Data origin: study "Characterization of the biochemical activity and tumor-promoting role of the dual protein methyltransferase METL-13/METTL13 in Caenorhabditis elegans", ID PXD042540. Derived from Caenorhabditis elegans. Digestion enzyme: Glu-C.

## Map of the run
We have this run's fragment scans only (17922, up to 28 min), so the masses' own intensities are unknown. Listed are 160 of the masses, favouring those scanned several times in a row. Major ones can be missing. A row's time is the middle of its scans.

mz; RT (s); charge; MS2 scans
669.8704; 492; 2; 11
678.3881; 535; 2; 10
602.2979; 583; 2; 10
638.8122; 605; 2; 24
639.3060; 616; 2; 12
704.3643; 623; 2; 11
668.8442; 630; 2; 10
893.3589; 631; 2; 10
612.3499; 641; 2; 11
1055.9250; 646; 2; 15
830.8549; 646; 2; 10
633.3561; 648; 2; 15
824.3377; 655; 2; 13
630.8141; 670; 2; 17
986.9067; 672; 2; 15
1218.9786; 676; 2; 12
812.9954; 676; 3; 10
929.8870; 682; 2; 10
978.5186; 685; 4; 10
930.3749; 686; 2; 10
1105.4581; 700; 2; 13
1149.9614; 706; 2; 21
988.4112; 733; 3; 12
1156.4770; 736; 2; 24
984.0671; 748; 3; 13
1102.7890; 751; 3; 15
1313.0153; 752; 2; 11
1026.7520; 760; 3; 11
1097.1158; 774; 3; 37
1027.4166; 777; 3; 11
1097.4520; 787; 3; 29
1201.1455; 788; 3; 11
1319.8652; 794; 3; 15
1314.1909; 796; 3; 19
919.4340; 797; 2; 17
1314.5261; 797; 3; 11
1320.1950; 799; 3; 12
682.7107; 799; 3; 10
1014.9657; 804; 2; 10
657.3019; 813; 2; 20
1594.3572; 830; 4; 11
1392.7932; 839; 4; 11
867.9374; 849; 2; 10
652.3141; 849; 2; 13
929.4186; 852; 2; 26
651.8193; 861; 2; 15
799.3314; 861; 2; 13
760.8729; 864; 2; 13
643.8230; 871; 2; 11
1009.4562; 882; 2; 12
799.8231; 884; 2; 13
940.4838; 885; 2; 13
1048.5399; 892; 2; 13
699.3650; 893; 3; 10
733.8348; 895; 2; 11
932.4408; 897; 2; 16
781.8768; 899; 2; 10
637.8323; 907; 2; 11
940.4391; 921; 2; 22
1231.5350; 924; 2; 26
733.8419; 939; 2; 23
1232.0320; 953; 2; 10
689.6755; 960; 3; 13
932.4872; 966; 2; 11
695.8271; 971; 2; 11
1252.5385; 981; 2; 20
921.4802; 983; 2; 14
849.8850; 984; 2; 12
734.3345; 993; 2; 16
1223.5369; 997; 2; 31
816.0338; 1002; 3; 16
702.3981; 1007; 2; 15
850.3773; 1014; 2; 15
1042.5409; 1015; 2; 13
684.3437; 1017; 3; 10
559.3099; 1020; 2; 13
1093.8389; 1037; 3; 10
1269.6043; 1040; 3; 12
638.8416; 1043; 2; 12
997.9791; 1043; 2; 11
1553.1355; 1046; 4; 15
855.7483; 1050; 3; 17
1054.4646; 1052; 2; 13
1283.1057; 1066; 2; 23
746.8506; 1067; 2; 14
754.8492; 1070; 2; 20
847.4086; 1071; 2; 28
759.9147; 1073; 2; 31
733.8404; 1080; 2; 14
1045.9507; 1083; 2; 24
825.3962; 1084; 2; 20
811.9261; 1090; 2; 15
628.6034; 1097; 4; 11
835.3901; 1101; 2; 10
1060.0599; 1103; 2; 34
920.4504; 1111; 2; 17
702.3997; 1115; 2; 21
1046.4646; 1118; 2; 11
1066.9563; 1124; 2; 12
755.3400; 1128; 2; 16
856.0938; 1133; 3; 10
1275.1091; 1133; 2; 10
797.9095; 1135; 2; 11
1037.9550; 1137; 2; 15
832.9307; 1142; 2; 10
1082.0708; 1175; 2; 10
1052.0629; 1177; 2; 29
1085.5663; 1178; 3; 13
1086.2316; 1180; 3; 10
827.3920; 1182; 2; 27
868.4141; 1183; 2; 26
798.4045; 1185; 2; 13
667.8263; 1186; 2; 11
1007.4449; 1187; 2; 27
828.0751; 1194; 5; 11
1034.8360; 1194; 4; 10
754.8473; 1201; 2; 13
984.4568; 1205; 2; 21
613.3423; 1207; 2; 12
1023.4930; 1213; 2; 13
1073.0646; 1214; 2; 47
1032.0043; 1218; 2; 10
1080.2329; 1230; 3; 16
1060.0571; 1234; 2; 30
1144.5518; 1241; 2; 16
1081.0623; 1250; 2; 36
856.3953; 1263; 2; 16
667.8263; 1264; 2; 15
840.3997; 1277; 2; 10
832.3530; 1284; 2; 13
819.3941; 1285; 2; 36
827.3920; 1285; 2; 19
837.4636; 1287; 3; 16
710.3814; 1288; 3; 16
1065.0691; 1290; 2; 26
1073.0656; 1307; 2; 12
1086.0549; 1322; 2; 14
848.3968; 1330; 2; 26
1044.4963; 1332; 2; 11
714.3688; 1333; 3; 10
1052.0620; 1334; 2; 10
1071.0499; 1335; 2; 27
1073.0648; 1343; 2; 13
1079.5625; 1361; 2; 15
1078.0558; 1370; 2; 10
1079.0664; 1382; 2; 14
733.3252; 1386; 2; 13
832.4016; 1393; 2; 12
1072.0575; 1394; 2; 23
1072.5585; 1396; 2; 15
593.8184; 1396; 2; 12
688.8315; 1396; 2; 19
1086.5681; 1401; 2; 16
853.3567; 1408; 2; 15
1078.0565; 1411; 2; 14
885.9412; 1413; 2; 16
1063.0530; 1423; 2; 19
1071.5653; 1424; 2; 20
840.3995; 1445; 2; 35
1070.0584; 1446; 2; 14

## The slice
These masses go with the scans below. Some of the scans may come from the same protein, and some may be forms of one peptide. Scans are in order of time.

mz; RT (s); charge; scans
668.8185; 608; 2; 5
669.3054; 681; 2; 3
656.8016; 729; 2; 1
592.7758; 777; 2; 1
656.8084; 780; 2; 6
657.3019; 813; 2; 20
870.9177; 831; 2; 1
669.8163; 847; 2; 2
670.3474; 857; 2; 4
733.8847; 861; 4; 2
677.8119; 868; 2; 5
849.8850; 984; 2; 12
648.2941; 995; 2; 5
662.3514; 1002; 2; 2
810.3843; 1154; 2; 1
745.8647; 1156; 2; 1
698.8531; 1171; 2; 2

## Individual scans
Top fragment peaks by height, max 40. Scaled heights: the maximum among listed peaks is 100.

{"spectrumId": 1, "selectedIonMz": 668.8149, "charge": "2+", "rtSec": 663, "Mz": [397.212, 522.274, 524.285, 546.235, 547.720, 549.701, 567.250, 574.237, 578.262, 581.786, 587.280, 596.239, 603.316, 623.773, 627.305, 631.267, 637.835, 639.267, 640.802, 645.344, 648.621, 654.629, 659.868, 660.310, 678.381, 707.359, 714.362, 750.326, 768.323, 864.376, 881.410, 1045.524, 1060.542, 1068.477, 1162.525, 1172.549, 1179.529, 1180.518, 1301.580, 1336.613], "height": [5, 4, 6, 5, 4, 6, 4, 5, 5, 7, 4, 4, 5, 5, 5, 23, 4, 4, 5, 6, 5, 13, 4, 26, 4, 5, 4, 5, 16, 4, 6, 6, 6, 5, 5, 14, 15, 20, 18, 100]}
Likeliest peptide: GVANNIHPQNGSE
Confidence: highly likely
Also possible: none found
Marked peaks: y6 = 631.267; y7 = 768.323; y8 = 881.410; y11 = 1180.518; b10 = 1045.524; y7-H2O = 750.326; y8-NH3 = 864.376; y11-H2O = 1162.525; b12-NH3 = 1172.549; precursor-NH3²⁺ = 660.310; precursor = 1336.613

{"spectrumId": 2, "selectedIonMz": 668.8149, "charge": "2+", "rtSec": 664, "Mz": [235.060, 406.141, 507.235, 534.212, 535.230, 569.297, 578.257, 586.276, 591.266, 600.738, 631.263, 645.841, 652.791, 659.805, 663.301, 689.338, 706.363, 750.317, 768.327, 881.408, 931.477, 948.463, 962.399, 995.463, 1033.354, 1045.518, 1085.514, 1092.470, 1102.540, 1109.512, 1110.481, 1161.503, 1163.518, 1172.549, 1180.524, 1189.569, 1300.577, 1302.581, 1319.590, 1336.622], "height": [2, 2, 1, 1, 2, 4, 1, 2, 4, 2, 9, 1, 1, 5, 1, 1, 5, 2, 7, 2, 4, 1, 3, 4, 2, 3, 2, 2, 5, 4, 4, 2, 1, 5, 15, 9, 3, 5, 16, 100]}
The same precursor as scan 1 and at about the same time. Recurring here: scan 1's b10, y6, y7, y8 and y11.
Likeliest peptide: GVANNIHPQNGSE
Confidence: almost certain
Also possible: none found
Marked peaks: y5 = 534.212; y6 = 631.263; y7 = 768.327; y8 = 881.408; y9 = 995.463; y10 = 1109.512; y11 = 1180.524; b6 = 569.297; b7 = 706.363; b9 = 931.477; b10 = 1045.518; b11 = 1102.540; b12 = 1189.569; y7-H2O = 750.317; y10-NH3 = 1092.470; y11-NH3 = 1163.518; b7-NH3 = 689.338; b11-NH3 = 1085.514; b12-NH3 = 1172.549; b12-H2O²⁺ = 586.276; precursor-H2O²⁺ = 659.805; precursor = 1336.622

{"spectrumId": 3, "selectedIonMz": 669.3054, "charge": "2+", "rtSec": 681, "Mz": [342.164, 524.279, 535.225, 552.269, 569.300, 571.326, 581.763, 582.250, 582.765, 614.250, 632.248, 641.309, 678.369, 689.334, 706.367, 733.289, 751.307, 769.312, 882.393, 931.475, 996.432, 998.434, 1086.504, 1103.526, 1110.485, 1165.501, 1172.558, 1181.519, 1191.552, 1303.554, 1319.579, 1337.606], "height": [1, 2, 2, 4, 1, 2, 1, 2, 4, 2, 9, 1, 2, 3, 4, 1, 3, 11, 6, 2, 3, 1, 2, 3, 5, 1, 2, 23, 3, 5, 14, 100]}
Compared with scan 1, this peptide measures about 0.98 Da heavier. Shifted by that mass: that scan's y6 to 632.248, y7 to 769.312, y8 to 882.393, y11 to 1181.519.
Likeliest peptide: GVANNIHPQN(deam)GSE
Confidence: highly likely
Also possible: none found
Marked peaks: y6 = 632.248; y7 = 769.312; y8 = 882.393; y9 = 996.432; y10 = 1110.485; y11 = 1181.519; b6 = 569.300; b7 = 706.367; b9 = 931.475; b11 = 1103.526; b11²⁺ = 552.269; y6-H2O = 614.250; y7-H2O = 751.307; y11-H2O²⁺ = 582.250; b7-NH3 = 689.334; b11-NH3 = 1086.504; b12-H2O = 1172.558; a7 = 678.369; precursor = 1337.606

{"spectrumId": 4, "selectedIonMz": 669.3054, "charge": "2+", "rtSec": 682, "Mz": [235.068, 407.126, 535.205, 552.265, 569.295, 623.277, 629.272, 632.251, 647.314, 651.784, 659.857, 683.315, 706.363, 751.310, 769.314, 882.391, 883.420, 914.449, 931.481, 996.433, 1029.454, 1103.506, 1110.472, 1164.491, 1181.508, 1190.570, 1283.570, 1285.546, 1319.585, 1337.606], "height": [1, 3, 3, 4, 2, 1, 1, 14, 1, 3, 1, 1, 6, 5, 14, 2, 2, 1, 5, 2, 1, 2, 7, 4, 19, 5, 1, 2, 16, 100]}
Same precursor as scan 3 and at about the same time. Shared peaks include scan 3's b11, b11²⁺, y6, y7, y8, y9, y10 and y11.
Likeliest peptide: GVANNIHPQN(deam)GSE
Confidence: highly likely
Also possible: none found
Marked peaks: y5 = 535.205; y6 = 632.251; y7 = 769.314; y8 = 882.391; y9 = 996.433; y10 = 1110.472; y11 = 1181.508; b6 = 569.295; b7 = 706.363; b9 = 931.481; b11 = 1103.506; b11²⁺ = 552.265; b12 = 1190.570; y7-H2O = 751.310; y11-NH3 = 1164.491; b9-NH3 = 914.449; precursor = 1337.606

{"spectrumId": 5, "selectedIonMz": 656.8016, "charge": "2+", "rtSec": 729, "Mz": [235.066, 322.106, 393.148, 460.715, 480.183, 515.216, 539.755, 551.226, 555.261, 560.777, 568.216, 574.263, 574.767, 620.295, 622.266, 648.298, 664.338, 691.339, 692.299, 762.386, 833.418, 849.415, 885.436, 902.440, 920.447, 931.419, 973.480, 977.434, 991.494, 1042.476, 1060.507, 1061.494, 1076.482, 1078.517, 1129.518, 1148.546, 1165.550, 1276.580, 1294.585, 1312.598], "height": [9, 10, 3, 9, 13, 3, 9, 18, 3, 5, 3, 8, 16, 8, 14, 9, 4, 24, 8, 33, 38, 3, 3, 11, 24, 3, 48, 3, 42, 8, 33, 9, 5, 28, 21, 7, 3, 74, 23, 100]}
Likeliest peptide: KASFDAAAASASSE
Confidence: almost certain
Also possible: none found
Marked peaks: y6 = 551.226; y7 = 622.266; b6 = 620.295; b7 = 691.339; b8 = 762.386; b9 = 833.418; b10 = 920.447; b11 = 991.494; b12 = 1078.517; b12²⁺ = 539.755; b13 = 1165.550; b10-H2O = 902.440; b11-H2O = 973.480; b12-H2O = 1060.507; b12-NH3 = 1061.494; b13-H2O²⁺ = 574.263; b13-NH3²⁺ = 574.767; precursor-NH3²⁺ = 648.298; precursor = 1312.598

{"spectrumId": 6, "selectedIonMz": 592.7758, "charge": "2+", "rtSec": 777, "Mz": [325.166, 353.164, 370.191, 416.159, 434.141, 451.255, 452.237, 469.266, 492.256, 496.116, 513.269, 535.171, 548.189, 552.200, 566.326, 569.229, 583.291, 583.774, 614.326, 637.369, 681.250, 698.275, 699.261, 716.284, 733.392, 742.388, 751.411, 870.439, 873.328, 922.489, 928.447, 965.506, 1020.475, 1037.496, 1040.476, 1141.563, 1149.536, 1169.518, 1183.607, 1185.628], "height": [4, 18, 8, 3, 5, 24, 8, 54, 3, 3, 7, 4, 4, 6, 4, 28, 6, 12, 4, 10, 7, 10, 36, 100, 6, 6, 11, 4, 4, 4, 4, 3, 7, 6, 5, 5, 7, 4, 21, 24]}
Likeliest peptide: QQIVPANNGDE
Confidence: almost certain
Also possible: none found
Marked peaks: y5 = 548.189; y7 = 716.284; y9 = 928.447; b5 = 566.326; b6 = 637.369; b7 = 751.411; b9 = 922.489; b10 = 1037.496; y7-H2O = 698.275; y7-NH3 = 699.261; b7-H2O = 733.392; b10-NH3 = 1020.475; precursor-H2O²⁺ = 583.774; internal PANNGD = 569.229

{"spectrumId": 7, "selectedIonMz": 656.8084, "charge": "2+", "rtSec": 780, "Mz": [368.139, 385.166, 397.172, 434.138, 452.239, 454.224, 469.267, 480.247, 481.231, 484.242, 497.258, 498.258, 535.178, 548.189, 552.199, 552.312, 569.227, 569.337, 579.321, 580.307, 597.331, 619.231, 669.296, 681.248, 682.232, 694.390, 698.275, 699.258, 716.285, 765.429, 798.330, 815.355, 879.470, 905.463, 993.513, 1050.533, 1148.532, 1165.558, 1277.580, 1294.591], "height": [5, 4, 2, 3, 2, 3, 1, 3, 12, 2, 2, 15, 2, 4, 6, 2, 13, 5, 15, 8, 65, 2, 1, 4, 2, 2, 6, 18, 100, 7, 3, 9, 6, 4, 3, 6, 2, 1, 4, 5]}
Relative to scan 6, the neutral mass is about 128.07 Da heavier. The peaks in common include that scan's y5 and y7. Shifted by that mass: scan 6's b5 to 694.390 (b6 here), b6 to 765.429 (b7 here), b7 to 879.470 (b8 here), b9 to 1050.533 (b10 here), b10 to 1165.558 (b11 here).
Likeliest peptide: QQQIVPANNGDE
Confidence: almost certain
Also possible: none found
Marked peaks: y5 = 548.189; y6 = 619.231; y7 = 716.285; y8 = 815.355; b5 = 597.331; b6 = 694.390; b7 = 765.429; b8 = 879.470; b9 = 993.513; b10 = 1050.533; b11 = 1165.558; y7-H2O = 698.275; y7-NH3 = 699.258; y8-NH3 = 798.330; b5-H2O = 579.321; b5-NH3 = 580.307; b11-NH3 = 1148.532; a5 = 569.337

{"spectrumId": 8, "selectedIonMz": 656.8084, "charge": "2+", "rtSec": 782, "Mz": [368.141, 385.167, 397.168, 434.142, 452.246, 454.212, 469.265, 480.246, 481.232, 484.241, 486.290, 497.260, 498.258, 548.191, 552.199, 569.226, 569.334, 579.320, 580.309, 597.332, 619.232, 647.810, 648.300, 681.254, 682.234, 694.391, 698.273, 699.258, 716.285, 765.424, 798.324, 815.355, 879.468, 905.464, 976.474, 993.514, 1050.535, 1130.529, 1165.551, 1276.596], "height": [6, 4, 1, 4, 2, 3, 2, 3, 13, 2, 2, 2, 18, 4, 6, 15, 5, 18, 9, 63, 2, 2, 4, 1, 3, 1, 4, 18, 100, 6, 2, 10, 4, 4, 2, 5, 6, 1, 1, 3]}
The same precursor as scan 7 and at about the same time. Shared peaks include scan 7's b8, b9, b10, b11, y5, y6, y7 and y8.
Likeliest peptide: QQQIVPANNGDE
Confidence: almost certain
Also possible: none found
Marked peaks: y5 = 548.191; y6 = 619.232; y7 = 716.285; y8 = 815.355; b4 = 498.258; b5 = 597.332; b6 = 694.391; b7 = 765.424; b8 = 879.468; b9 = 993.514; b10 = 1050.535; b11 = 1165.551; y7-H2O = 698.273; y7-NH3 = 699.258; y8-NH3 = 798.324; b4-NH3 = 481.232; b5-H2O = 579.320; b5-NH3 = 580.309; b9-NH3 = 976.474; precursor-H2O²⁺ = 647.810; precursor-NH3²⁺ = 648.300

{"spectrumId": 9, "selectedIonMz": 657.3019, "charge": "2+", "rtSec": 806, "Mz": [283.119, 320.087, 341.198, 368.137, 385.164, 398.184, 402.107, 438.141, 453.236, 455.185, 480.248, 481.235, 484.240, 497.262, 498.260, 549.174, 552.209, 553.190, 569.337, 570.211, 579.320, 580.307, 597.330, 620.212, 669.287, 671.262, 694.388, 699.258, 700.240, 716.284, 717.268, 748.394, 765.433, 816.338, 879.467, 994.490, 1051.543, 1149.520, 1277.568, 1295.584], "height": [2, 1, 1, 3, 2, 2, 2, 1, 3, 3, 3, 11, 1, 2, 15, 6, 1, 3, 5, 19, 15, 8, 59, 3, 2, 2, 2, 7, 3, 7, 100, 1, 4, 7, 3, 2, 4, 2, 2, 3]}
Against scan 7, this peptide measures about 0.99 Da heavier. Recurring here: scan 7's b5, b6, b7 and b8. Shifted by that mass: scan 7's b9 to 994.490, y5 to 549.174, y6 to 620.212, y7 to 717.268, y8 to 816.338.
Likeliest peptide: QQQIVPANN(deam)GDE
Confidence: almost certain
Also possible: none found
Marked peaks: y5 = 549.174; y6 = 620.212; y7 = 717.268; y8 = 816.338; b4 = 498.260; b5 = 597.330; b6 = 694.388; b7 = 765.433; b8 = 879.467; b9 = 994.490; y7-H2O = 699.258; y7-NH3 = 700.240; b4-H2O = 480.248; b4-NH3 = 481.235; b5-H2O = 579.320; b5-NH3 = 580.307; b7-NH3 = 748.394; b11-NH3 = 1149.520; a5 = 569.337; internal PANN(deam)G = 455.185; internal PANN(deam)GD = 570.211

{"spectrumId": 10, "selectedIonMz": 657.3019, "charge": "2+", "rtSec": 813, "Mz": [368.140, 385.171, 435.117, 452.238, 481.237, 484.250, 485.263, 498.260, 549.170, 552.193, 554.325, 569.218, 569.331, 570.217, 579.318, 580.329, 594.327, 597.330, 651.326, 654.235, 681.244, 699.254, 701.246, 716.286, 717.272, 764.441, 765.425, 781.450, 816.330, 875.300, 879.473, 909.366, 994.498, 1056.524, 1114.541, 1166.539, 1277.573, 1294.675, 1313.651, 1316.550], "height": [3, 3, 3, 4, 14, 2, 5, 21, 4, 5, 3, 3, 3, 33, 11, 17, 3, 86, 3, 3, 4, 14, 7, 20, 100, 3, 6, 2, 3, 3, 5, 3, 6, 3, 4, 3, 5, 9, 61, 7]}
Same precursor as scan 9 and at about the same time. The peaks in common include scan 9's b4, b5, b7, b8, b9, y5, y7 and y8.
Likeliest peptide: QQQIVPANN(deam)GDE
Confidence: highly likely
Also possible: none found
Marked peaks: y5 = 549.170; y7 = 717.272; y8 = 816.330; b4 = 498.260; b5 = 597.330; b7 = 765.425; b8 = 879.473; b9 = 994.498; b11 = 1166.539; y7-H2O = 699.254; b4-NH3 = 481.237; b5-H2O = 579.318; internal PANN(deam)GD = 570.217

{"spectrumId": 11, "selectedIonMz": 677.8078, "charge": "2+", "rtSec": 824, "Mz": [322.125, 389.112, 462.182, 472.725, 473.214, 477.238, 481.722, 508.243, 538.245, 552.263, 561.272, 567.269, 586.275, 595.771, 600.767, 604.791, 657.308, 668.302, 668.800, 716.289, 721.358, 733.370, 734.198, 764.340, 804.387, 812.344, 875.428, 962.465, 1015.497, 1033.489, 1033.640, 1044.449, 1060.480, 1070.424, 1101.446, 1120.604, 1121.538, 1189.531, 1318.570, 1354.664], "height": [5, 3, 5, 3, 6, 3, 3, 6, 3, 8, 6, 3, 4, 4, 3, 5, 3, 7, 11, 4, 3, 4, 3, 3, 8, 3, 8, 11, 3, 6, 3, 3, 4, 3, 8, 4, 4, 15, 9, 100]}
Likeliest peptide: (ac)-KASFDAAAASASSE
Confidence: less likely
Also possible: none found
Marked peaks: y3 = 322.125; y9 = 764.340; b8 = 804.387; b9 = 875.428; b10 = 962.465; b11 = 1033.489; y5-H2O = 462.182; b10-H2O²⁺ = 472.725; b10-NH3²⁺ = 473.214; b11-H2O = 1015.497; b11-H2O²⁺ = 508.243; b12-NH3²⁺ = 552.263; b13-H2O = 1189.531; b13-NH3²⁺ = 595.771; precursor-H2O²⁺ = 668.800

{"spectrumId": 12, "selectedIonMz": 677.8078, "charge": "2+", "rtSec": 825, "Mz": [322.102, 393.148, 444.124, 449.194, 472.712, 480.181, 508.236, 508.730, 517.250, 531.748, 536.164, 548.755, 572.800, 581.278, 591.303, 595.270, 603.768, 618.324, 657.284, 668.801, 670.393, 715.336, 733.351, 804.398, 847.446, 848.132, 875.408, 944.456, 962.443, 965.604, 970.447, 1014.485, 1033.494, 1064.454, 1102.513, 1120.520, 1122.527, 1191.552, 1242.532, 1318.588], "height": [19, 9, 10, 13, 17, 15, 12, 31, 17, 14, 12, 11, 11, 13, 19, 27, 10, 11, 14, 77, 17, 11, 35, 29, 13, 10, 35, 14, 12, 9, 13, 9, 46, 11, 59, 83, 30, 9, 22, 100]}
Likeliest peptide: no peptide assigned

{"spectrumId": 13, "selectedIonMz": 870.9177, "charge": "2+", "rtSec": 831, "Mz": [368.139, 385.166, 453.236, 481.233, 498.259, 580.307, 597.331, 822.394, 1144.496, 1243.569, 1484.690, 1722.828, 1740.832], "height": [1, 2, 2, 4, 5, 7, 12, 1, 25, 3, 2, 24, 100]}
Compared with scan 7, this peptide measures about 428.22 Da heavier. The peaks in common include scan 7's b5. Shifted by that mass: scan 7's y7 to 1144.496 (y10 here), y8 to 1243.569 (y11 here).
Likeliest peptide: QQQIVPANNGDENWK
Confidence: about even
Also possible: none found
Marked peaks: y10 = 1144.496; y11 = 1243.569; y13 = 1484.690; b4 = 498.259; b5 = 597.331; b4-NH3 = 481.233; b5-NH3 = 580.307

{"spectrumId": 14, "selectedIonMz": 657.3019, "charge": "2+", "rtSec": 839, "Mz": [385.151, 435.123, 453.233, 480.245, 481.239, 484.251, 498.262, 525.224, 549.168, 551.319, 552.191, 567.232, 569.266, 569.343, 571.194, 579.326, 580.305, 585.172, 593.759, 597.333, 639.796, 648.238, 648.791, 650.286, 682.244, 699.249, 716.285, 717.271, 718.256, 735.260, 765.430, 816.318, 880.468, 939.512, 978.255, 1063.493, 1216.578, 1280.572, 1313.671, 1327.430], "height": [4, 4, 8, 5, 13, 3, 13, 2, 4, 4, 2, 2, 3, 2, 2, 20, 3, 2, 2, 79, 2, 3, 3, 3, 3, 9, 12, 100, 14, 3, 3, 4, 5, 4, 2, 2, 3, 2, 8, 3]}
Same precursor as scan 9. Shared peaks include that scan's b4, b5, b7, y5 and y7.
Likeliest peptide: QQQIVPANN(deam)GDE
Confidence: more likely than not
Also possible: QQQIVPAN(deam)NGDE, less likely
Marked peaks, assuming the first: y5 = 549.168; y7 = 717.271; b4 = 498.262; b5 = 597.333; b7 = 765.430; y7-H2O = 699.249; b4-NH3 = 481.239; b5-H2O = 579.326; b5-NH3 = 580.305; precursor-NH3²⁺ = 648.791

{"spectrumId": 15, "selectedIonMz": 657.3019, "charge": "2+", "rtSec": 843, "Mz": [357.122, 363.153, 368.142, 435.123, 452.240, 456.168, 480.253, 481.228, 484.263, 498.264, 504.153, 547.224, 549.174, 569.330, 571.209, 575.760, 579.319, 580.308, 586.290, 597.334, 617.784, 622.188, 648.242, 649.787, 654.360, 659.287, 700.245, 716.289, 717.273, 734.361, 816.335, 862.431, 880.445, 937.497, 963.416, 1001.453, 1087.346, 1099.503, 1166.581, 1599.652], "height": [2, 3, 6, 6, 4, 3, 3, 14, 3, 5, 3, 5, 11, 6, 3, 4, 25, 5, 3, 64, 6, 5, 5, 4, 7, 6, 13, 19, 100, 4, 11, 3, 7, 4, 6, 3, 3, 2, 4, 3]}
Same precursor as scan 9. A modification may sit on another residue here, which would move the fragments between the two sites. Recurring here: that scan's b4, b5, y5, y7 and y8.
Likeliest peptide: QQQIVPAN(deam)NGDE
Confidence: more likely than not
Also possible: QQQIVPANN(deam)GDE, less likely
Marked peaks, assuming the first: y5 = 549.174; y7 = 717.273; y8 = 816.335; b4 = 498.264; b5 = 597.334; b8 = 880.445; y7-NH3 = 700.245; b4-H2O = 480.253; b5-H2O = 579.319; b5-NH3 = 580.308; b8-H2O = 862.431

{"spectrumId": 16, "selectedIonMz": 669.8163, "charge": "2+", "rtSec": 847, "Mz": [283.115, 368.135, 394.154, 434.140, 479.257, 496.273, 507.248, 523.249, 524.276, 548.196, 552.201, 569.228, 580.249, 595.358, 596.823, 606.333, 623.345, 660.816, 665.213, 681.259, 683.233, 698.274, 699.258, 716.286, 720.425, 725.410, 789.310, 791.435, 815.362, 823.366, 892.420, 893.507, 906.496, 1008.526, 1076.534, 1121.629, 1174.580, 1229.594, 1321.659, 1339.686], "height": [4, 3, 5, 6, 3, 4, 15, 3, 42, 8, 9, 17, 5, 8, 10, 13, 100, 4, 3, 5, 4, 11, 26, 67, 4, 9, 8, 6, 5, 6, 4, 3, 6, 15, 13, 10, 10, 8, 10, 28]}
Likeliest peptide: (+26)-QQQIVPANNGDE
Confidence: about even
Also possible: none found
Marked peaks: y4 = 434.140; y5 = 548.196; y7 = 716.286; y8 = 815.362; b4 = 524.276; b5 = 623.345; b7 = 791.435; b10 = 1076.534; y7-H2O = 698.274; y7-NH3 = 699.258; b4-NH3 = 507.248; b5-NH3 = 606.333; precursor-H2O²⁺ = 660.816; internal PANNGD = 569.228

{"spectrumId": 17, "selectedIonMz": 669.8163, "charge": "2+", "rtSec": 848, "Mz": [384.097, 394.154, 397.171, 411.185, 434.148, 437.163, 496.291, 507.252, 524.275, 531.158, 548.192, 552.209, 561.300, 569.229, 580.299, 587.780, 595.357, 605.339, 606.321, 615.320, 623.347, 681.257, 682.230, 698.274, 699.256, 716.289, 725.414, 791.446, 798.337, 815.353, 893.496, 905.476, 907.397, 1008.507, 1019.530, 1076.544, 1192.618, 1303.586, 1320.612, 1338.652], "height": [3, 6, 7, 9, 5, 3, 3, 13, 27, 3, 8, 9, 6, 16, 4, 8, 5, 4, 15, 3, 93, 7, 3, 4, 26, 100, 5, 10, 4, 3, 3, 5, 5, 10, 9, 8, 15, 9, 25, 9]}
Compared with scan 7, the neutral mass is about 26.02 Da heavier. The peaks in common include that scan's y5, y7 and y8. Shifted by that mass: scan 7's b5 to 623.347, b7 to 791.446, b8 to 905.476, b9 to 1019.530, b10 to 1076.544.
Likeliest peptide: (+26)-QQQIVPANNGDE
Confidence: more likely than not
Also possible: none found
Marked peaks: y4 = 434.148; y5 = 548.192; y7 = 716.289; y8 = 815.353; b4 = 524.275; b5 = 623.347; b7 = 791.446; b8 = 905.476; b9 = 1019.530; b10 = 1076.544; y5-NH3 = 531.158; y7-H2O = 698.274; y7-NH3 = 699.256; y8-NH3 = 798.337; b4-NH3 = 507.252; b5-H2O = 605.339; b5-NH3 = 606.321; a5 = 595.357; internal PANNGD = 569.229

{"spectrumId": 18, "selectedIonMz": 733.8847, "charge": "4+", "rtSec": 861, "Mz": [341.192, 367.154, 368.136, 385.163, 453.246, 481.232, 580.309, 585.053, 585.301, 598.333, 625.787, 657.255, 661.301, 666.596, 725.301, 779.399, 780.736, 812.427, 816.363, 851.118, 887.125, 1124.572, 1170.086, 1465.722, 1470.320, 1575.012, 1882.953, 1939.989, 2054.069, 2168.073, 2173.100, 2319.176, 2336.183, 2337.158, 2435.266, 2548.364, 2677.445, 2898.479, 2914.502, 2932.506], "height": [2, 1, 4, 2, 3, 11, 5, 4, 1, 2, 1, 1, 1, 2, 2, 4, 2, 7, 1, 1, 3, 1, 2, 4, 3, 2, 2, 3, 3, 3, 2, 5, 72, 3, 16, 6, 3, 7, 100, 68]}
Compared with scan 7, this peptide measures about 1619.91 Da heavier. Shifted by that mass: that scan's y5 to 2168.073 (y19 here), y7 to 2336.183 (y21 here), y8 to 2435.266 (y22 here).
Likeliest peptide: QQQIVPANNGDENWKAGLNLPAKDRR
Confidence: highly likely
Also possible: none found
Marked peaks: y16 = 1882.953; y17 = 1939.989; y18 = 2054.069; y19 = 2168.073; y21 = 2336.183; y21³⁺ = 779.399; y22 = 2435.266; y22³⁺ = 812.427; y23 = 2548.364; y21-NH3 = 2319.176; b4-NH3 = 481.232; b5-NH3 = 580.309; b20-H2O = 2173.100; precursor = 2932.506

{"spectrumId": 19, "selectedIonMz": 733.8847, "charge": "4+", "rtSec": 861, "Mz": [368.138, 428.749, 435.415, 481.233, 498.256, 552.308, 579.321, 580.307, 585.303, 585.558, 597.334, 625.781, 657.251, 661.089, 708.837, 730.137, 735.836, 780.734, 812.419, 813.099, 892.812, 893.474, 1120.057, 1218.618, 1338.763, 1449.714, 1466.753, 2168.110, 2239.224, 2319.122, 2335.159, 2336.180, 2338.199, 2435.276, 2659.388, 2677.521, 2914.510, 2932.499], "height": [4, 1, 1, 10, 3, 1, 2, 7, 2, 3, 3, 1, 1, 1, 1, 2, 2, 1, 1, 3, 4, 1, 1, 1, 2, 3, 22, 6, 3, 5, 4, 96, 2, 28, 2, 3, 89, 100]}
Same precursor as scan 18 and at about the same time. Shared peaks include scan 18's y19, y21, y22 and y22³⁺.
Likeliest peptide: QQQIVPANNGDENWKAGLNLPAKDRR
Confidence: about even
Also possible: none found
Marked peaks: y19 = 2168.110; y20²⁺ = 1120.057; y21 = 2336.180; y22 = 2435.276; y22³⁺ = 812.419; y24³⁺ = 892.812; b5 = 597.334; y21-NH3 = 2319.122; y24-NH3 = 2659.388; b4-NH3 = 481.233; b5-H2O = 579.321; b5-NH3 = 580.307; precursor²⁺ = 1466.753; precursor = 2932.499

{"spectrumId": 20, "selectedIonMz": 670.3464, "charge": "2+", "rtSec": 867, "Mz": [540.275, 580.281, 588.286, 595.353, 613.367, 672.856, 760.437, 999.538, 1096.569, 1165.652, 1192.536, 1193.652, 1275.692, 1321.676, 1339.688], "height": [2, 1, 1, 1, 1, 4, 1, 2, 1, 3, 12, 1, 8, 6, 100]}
Likeliest peptide: KDQKLFTM(ox)ALE
Confidence: highly likely
Also possible: none found
Marked peaks: y9 = 1096.569; b5 = 613.367; b6 = 760.437; b9²⁺ = 540.275; b5-H2O = 595.353; precursor = 1339.688

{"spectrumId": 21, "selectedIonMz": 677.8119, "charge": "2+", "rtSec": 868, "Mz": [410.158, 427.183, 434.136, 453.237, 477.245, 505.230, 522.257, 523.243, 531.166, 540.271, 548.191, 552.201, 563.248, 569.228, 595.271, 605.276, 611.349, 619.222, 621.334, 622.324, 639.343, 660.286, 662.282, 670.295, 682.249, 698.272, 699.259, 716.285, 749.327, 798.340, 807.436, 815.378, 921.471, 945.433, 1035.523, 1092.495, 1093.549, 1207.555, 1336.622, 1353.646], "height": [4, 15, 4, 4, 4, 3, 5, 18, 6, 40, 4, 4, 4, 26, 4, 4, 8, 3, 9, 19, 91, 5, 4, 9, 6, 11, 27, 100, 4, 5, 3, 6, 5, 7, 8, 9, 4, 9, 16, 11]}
Compared with scan 7, the neutral mass is about 42.01 Da heavier. Shared peaks include that scan's y5, y6 and y7. Moved by the same mass: that scan's b5 to 639.343, b7 to 807.436, b8 to 921.471, b9 to 1035.523, b11 to 1207.555.
Likeliest peptide: (ac)-QQQIVPANNGDE
Confidence: more likely than not
Also possible: none found
Marked peaks: y5 = 548.191; y6 = 619.222; y7 = 716.285; b3 = 427.183; b4 = 540.271; b5 = 639.343; b7 = 807.436; b8 = 921.471; b9 = 1035.523; b11 = 1207.555; y5-NH3 = 531.166; y7-H2O = 698.272; y7-NH3 = 699.259; y8-NH3 = 798.340; b3-NH3 = 410.158; b4-H2O = 522.257; b4-NH3 = 523.243; b5-H2O = 621.334; b5-NH3 = 622.324; a5 = 611.349; internal PANNGD = 569.228

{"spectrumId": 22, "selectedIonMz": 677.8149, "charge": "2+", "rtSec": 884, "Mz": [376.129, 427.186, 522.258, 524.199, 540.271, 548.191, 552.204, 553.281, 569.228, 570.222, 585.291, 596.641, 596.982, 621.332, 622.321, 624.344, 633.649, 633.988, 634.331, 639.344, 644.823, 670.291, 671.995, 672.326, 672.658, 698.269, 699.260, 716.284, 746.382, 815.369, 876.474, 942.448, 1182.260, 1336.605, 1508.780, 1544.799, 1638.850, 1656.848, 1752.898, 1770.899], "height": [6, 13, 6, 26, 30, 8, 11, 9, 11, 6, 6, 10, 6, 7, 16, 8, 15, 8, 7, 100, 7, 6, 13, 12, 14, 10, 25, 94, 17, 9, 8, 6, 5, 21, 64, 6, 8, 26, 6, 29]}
Likeliest peptide: (ac)-QQQIVPANNGDE
Confidence: about even
Also possible: none found
Marked peaks: y5 = 548.191; y7 = 716.284; y8 = 815.369; b3 = 427.186; b4 = 540.271; b5 = 639.344; y7-H2O = 698.269; y7-NH3 = 699.260; b4-H2O = 522.258; b5-H2O = 621.332; b5-NH3 = 622.321; internal PANNGD = 569.228

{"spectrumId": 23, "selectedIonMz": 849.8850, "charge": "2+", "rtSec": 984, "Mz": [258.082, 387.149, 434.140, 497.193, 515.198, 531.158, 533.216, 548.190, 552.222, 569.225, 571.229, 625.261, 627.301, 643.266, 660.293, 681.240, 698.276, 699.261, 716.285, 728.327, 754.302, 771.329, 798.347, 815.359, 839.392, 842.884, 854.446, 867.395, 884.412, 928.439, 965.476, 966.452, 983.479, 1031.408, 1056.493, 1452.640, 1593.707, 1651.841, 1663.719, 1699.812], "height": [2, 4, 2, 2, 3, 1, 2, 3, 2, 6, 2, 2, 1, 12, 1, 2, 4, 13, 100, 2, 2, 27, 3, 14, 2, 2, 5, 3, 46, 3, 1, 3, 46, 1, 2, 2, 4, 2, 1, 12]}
Against scan 7, this peptide measures about 386.15 Da heavier. Shared peaks include that scan's y5, y7 and y8. Moved by the same mass: scan 7's b5 to 983.479 (b9 here).
Likeliest peptide: (ac)-SGAEQQQIVPANNGDE
Confidence: highly likely
Also possible: none found
Marked peaks: y5 = 548.190; y7 = 716.285; y8 = 815.359; y9 = 928.439; y10 = 1056.493; b4 = 387.149; b6 = 643.266; b7 = 771.329; b8 = 884.412; b9 = 983.479; y7-H2O = 698.276; y7-NH3 = 699.261; b5-H2O = 497.193; b6-H2O = 625.261; b7-NH3 = 754.302; b8-NH3 = 867.395; b9-H2O = 965.476; b9-NH3 = 966.452

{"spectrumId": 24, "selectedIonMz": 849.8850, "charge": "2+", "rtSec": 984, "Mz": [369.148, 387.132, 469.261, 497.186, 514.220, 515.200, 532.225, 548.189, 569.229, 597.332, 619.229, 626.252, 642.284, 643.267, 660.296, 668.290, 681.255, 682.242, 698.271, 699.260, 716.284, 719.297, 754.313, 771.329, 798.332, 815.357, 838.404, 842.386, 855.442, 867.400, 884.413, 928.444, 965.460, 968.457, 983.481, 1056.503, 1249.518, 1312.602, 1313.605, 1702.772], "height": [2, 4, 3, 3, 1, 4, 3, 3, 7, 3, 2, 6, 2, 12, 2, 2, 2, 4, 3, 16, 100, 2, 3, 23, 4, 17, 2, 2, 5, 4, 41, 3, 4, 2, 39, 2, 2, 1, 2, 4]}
The same precursor as scan 23 and at about the same time. The peaks in common include that scan's b7, b8, b9, y5, y7, y8, y9 and y10.
Likeliest peptide: (ac)-SGAEQQQIVPANNGDE
Confidence: almost certain
Also possible: none found
Marked peaks: y5 = 548.189; y6 = 619.229; y7 = 716.284; y8 = 815.357; y9 = 928.444; y10 = 1056.503; y12 = 1312.602; b5 = 515.200; b6 = 643.267; b7 = 771.329; b8 = 884.413; b9 = 983.481; y7-H2O = 698.271; y7-NH3 = 699.260; y8-NH3 = 798.332; b6-NH3 = 626.252; b7-NH3 = 754.313; b8-NH3 = 867.400; b9-H2O = 965.460; internal PANNGD = 569.229; y12 isotope = 1313.605

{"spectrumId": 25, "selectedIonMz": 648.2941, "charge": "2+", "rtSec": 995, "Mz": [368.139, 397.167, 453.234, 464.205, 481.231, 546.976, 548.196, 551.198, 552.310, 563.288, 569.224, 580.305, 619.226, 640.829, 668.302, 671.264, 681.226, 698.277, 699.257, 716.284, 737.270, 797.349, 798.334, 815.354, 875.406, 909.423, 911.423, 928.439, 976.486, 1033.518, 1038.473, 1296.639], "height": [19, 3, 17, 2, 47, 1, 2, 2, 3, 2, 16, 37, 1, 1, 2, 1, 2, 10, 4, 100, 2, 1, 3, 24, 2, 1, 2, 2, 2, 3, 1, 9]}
Compared with scan 7, the neutral mass is about 17.03 Da lighter. Recurring here: scan 7's y5, y6, y7 and y8. Moved by the same mass: that scan's b5 to 580.305, b9 to 976.486, b10 to 1033.518.
Likeliest peptide: (pyro)-QQQIVPANNGDE
Confidence: almost certain
Also possible: none found
Marked peaks: y5 = 548.196; y6 = 619.226; y7 = 716.284; y8 = 815.354; y9 = 928.439; b5 = 580.305; b9 = 976.486; b10 = 1033.518; y7-H2O = 698.277; y7-NH3 = 699.257; y8-H2O = 797.349; y8-NH3 = 798.334; y9-NH3 = 911.423; y10-H2O = 1038.473; b5-NH3 = 563.288

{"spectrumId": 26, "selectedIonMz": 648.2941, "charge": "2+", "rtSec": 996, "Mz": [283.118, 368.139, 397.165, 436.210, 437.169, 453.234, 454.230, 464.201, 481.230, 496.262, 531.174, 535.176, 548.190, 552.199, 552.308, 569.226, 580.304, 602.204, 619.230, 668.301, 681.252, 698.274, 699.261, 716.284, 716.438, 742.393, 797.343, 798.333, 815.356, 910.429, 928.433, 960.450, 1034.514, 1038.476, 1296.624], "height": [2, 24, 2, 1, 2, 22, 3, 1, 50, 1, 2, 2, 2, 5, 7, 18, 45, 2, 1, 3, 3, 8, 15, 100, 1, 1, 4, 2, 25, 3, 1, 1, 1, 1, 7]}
The same precursor as scan 25 and at about the same time. The peaks in common include that scan's b5, y5, y6, y7, y8 and y9.
Likeliest peptide: (pyro)-QQQIVPANNGDE
Confidence: highly likely
Also possible: none found
Marked peaks: y5 = 548.190; y6 = 619.230; y7 = 716.284; y8 = 815.356; y9 = 928.433; b5 = 580.304; y5-NH3 = 531.174; y6-NH3 = 602.204; y7-H2O = 698.274; y7-NH3 = 699.261; y8-H2O = 797.343; y8-NH3 = 798.333; y9-H2O = 910.429; y10-H2O = 1038.476; a5 = 552.308; internal PANNGD = 569.226

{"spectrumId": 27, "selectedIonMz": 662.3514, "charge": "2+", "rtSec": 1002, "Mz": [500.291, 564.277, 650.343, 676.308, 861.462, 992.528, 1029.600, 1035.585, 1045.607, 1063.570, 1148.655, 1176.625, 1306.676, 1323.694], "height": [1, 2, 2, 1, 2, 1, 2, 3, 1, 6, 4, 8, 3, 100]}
Likeliest peptide: KDQKLFTMALE
Confidence: highly likely
Also possible: none found
Marked peaks: y5 = 564.277; b4 = 500.291; b8 = 992.528; b9 = 1063.570; b10 = 1176.625; a10 = 1148.655

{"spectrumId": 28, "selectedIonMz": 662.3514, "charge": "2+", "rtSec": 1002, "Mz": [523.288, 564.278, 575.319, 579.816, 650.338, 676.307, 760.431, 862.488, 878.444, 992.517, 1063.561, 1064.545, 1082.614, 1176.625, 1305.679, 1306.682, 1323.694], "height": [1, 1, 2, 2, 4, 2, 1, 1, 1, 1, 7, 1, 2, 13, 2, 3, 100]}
The same precursor as scan 27 and at about the same time. Recurring here: that scan's b8, b9, b10 and y5.
Likeliest peptide: KDQKLFTMALE
Confidence: highly likely
Also possible: none found
Marked peaks: y5 = 564.278; b6 = 760.431; b8 = 992.517; b9 = 1063.561; b10 = 1176.625; b9-H2O²⁺ = 523.288; b10-H2O²⁺ = 579.816; precursor = 1323.694

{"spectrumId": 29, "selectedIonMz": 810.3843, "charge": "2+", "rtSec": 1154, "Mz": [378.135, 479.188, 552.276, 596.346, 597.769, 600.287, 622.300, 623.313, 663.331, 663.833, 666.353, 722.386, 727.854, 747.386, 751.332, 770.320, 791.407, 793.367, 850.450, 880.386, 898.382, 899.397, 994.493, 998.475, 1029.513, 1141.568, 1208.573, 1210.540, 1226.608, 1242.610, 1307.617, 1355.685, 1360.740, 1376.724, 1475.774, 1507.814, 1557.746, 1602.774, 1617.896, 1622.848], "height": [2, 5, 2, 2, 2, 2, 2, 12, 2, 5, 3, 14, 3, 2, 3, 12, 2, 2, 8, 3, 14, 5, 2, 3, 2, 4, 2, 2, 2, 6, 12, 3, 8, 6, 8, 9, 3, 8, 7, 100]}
Likeliest peptide: IFYQAVQSGFTTEE
Confidence: almost certain
Also possible: none found
Marked peaks: y7 = 770.320; y8 = 898.382; b4 = 552.276; b5 = 623.313; b6 = 722.386; b7 = 850.450; b9 = 994.493; b10 = 1141.568; b11 = 1242.610

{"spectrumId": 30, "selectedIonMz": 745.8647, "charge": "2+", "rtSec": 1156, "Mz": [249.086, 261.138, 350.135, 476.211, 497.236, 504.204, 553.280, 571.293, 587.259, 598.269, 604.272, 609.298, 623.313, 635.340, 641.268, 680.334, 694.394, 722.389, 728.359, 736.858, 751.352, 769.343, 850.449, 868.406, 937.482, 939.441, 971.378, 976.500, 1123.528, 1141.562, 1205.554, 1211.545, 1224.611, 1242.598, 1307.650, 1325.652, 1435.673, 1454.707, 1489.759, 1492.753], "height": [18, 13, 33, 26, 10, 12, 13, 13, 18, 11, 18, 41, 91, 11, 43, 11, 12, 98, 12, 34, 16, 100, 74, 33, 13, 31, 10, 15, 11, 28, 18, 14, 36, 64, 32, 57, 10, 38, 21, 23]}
Compared with scan 29, this peptide measures about 129.04 Da lighter. Recurring here: that scan's b5, b6, b7, b10 and b11. Moved by the same mass: that scan's y7 to 641.268 (y6 here), y8 to 769.343 (y7 here).
Likeliest peptide: IFYQAVQSGFTTE
Confidence: almost certain
Also possible: none found
Marked peaks: y6 = 641.268; y7 = 769.343; y8 = 868.406; y9 = 939.441; b5 = 623.313; b6 = 722.389; b7 = 850.449; b8 = 937.482; b10 = 1141.562; b11 = 1242.598; b9-H2O = 976.500; b11-H2O = 1224.611; b12-H2O = 1325.652; a6 = 694.394; precursor-H2O²⁺ = 736.858

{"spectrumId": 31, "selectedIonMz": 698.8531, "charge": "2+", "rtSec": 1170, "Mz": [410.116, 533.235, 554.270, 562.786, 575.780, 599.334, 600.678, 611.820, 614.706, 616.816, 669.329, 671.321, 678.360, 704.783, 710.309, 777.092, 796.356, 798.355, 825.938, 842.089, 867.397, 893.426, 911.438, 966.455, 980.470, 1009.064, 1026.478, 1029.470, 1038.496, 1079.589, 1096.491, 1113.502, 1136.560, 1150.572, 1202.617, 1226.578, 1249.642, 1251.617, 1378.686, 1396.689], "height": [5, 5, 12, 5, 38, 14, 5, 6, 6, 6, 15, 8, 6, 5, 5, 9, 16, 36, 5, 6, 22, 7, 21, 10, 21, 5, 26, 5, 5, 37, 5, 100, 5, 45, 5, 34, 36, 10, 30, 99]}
Likeliest peptide: GIISDLEDHVAVE
Confidence: almost certain
Also possible: none found
Marked peaks: y6 = 669.329; y7 = 798.355; y8 = 911.438; y9 = 1026.478; y10 = 1113.502; y11 = 1226.578; b6 = 599.334; b9 = 980.470; b11 = 1150.572; b11²⁺ = 575.780; b12 = 1249.642; y8-H2O = 893.426; precursor = 1396.689

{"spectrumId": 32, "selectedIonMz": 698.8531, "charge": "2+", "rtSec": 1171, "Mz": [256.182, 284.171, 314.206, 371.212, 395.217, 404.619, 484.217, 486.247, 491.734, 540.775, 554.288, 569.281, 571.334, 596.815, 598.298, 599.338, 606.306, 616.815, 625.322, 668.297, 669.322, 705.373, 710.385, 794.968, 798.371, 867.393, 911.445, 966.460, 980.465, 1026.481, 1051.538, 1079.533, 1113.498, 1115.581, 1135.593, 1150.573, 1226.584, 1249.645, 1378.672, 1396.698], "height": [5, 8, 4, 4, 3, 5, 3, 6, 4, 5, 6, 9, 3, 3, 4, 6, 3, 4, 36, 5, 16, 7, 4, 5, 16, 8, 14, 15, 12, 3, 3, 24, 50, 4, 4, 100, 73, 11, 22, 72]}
Same precursor as scan 31 and at about the same time. The peaks in common include scan 31's b11, b12, y6, y7, y8, y9, y10 and y11.
Likeliest peptide: GIISDLEDHVAVE
Confidence: almost certain
Also possible: none found
Marked peaks: y5 = 554.288; y6 = 669.322; y7 = 798.371; y8 = 911.445; y9 = 1026.481; y10 = 1113.498; y11 = 1226.584; b5 = 486.247; b6 = 599.338; b9 = 980.465; b10 = 1079.533; b11 = 1150.573; b12 = 1249.645; b12²⁺ = 625.322; a10 = 1051.538; precursor = 1396.698; internal IIS = 314.206

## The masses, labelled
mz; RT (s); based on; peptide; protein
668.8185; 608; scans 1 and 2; GVANNIHPQNGSE; mrps-31
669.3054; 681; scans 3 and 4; GVANNIHPQN(deam)GSE; mrps-31
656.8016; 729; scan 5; KASFDAAAASASSE; mrps-31
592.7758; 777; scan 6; QQIVPANNGDE; cgh-1
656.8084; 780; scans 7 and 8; QQQIVPANNGDE; cgh-1
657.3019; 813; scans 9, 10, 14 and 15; QQQIVPANN(deam)GDE; cgh-1
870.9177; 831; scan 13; QQQIVPANNGDENWK (uncertain); cgh-1, if the peptide is right
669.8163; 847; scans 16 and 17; (+26)-QQQIVPANNGDE (uncertain); cgh-1, if the peptide is right
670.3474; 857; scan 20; KDQKLFTM(ox)ALE; mrps-31
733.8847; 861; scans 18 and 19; QQQIVPANNGDENWKAGLNLPAKDRR; cgh-1
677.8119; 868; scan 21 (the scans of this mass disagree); (ac)-QQQIVPANNGDE (uncertain); cgh-1, if the peptide is right
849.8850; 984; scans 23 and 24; (ac)-SGAEQQQIVPANNGDE; cgh-1
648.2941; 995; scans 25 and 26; (pyro)-QQQIVPANNGDE; cgh-1
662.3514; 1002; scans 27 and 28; KDQKLFTMALE; mrps-31
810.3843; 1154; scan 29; IFYQAVQSGFTTEE; mrps-31
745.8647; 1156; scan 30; IFYQAVQSGFTTE; mrps-31
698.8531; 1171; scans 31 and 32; GIISDLEDHVAVE; tufm-2

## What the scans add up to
- Scans 1, 2, 3, 4, 5, 20, 27, 28, 29 and 30: 5 peptides of Small ribosomal subunit protein mS31 (mrps-31, Q09261). These scans cover residues 49-61, 78-91, 136-149 and 193-203 of its 383 residues. Scan 11 may belong here too.
- Scans 6, 7, 8, 9, 10, 14, 15, 18, 23, 24, 25 and 26: 4 peptides of ATP-dependent RNA helicase cgh-1 (cgh-1, Q95YF3). These scans cover residues 2-31 of its 430 residues. Scans 13, 16, 17, 19, 21 and 22 may belong here too.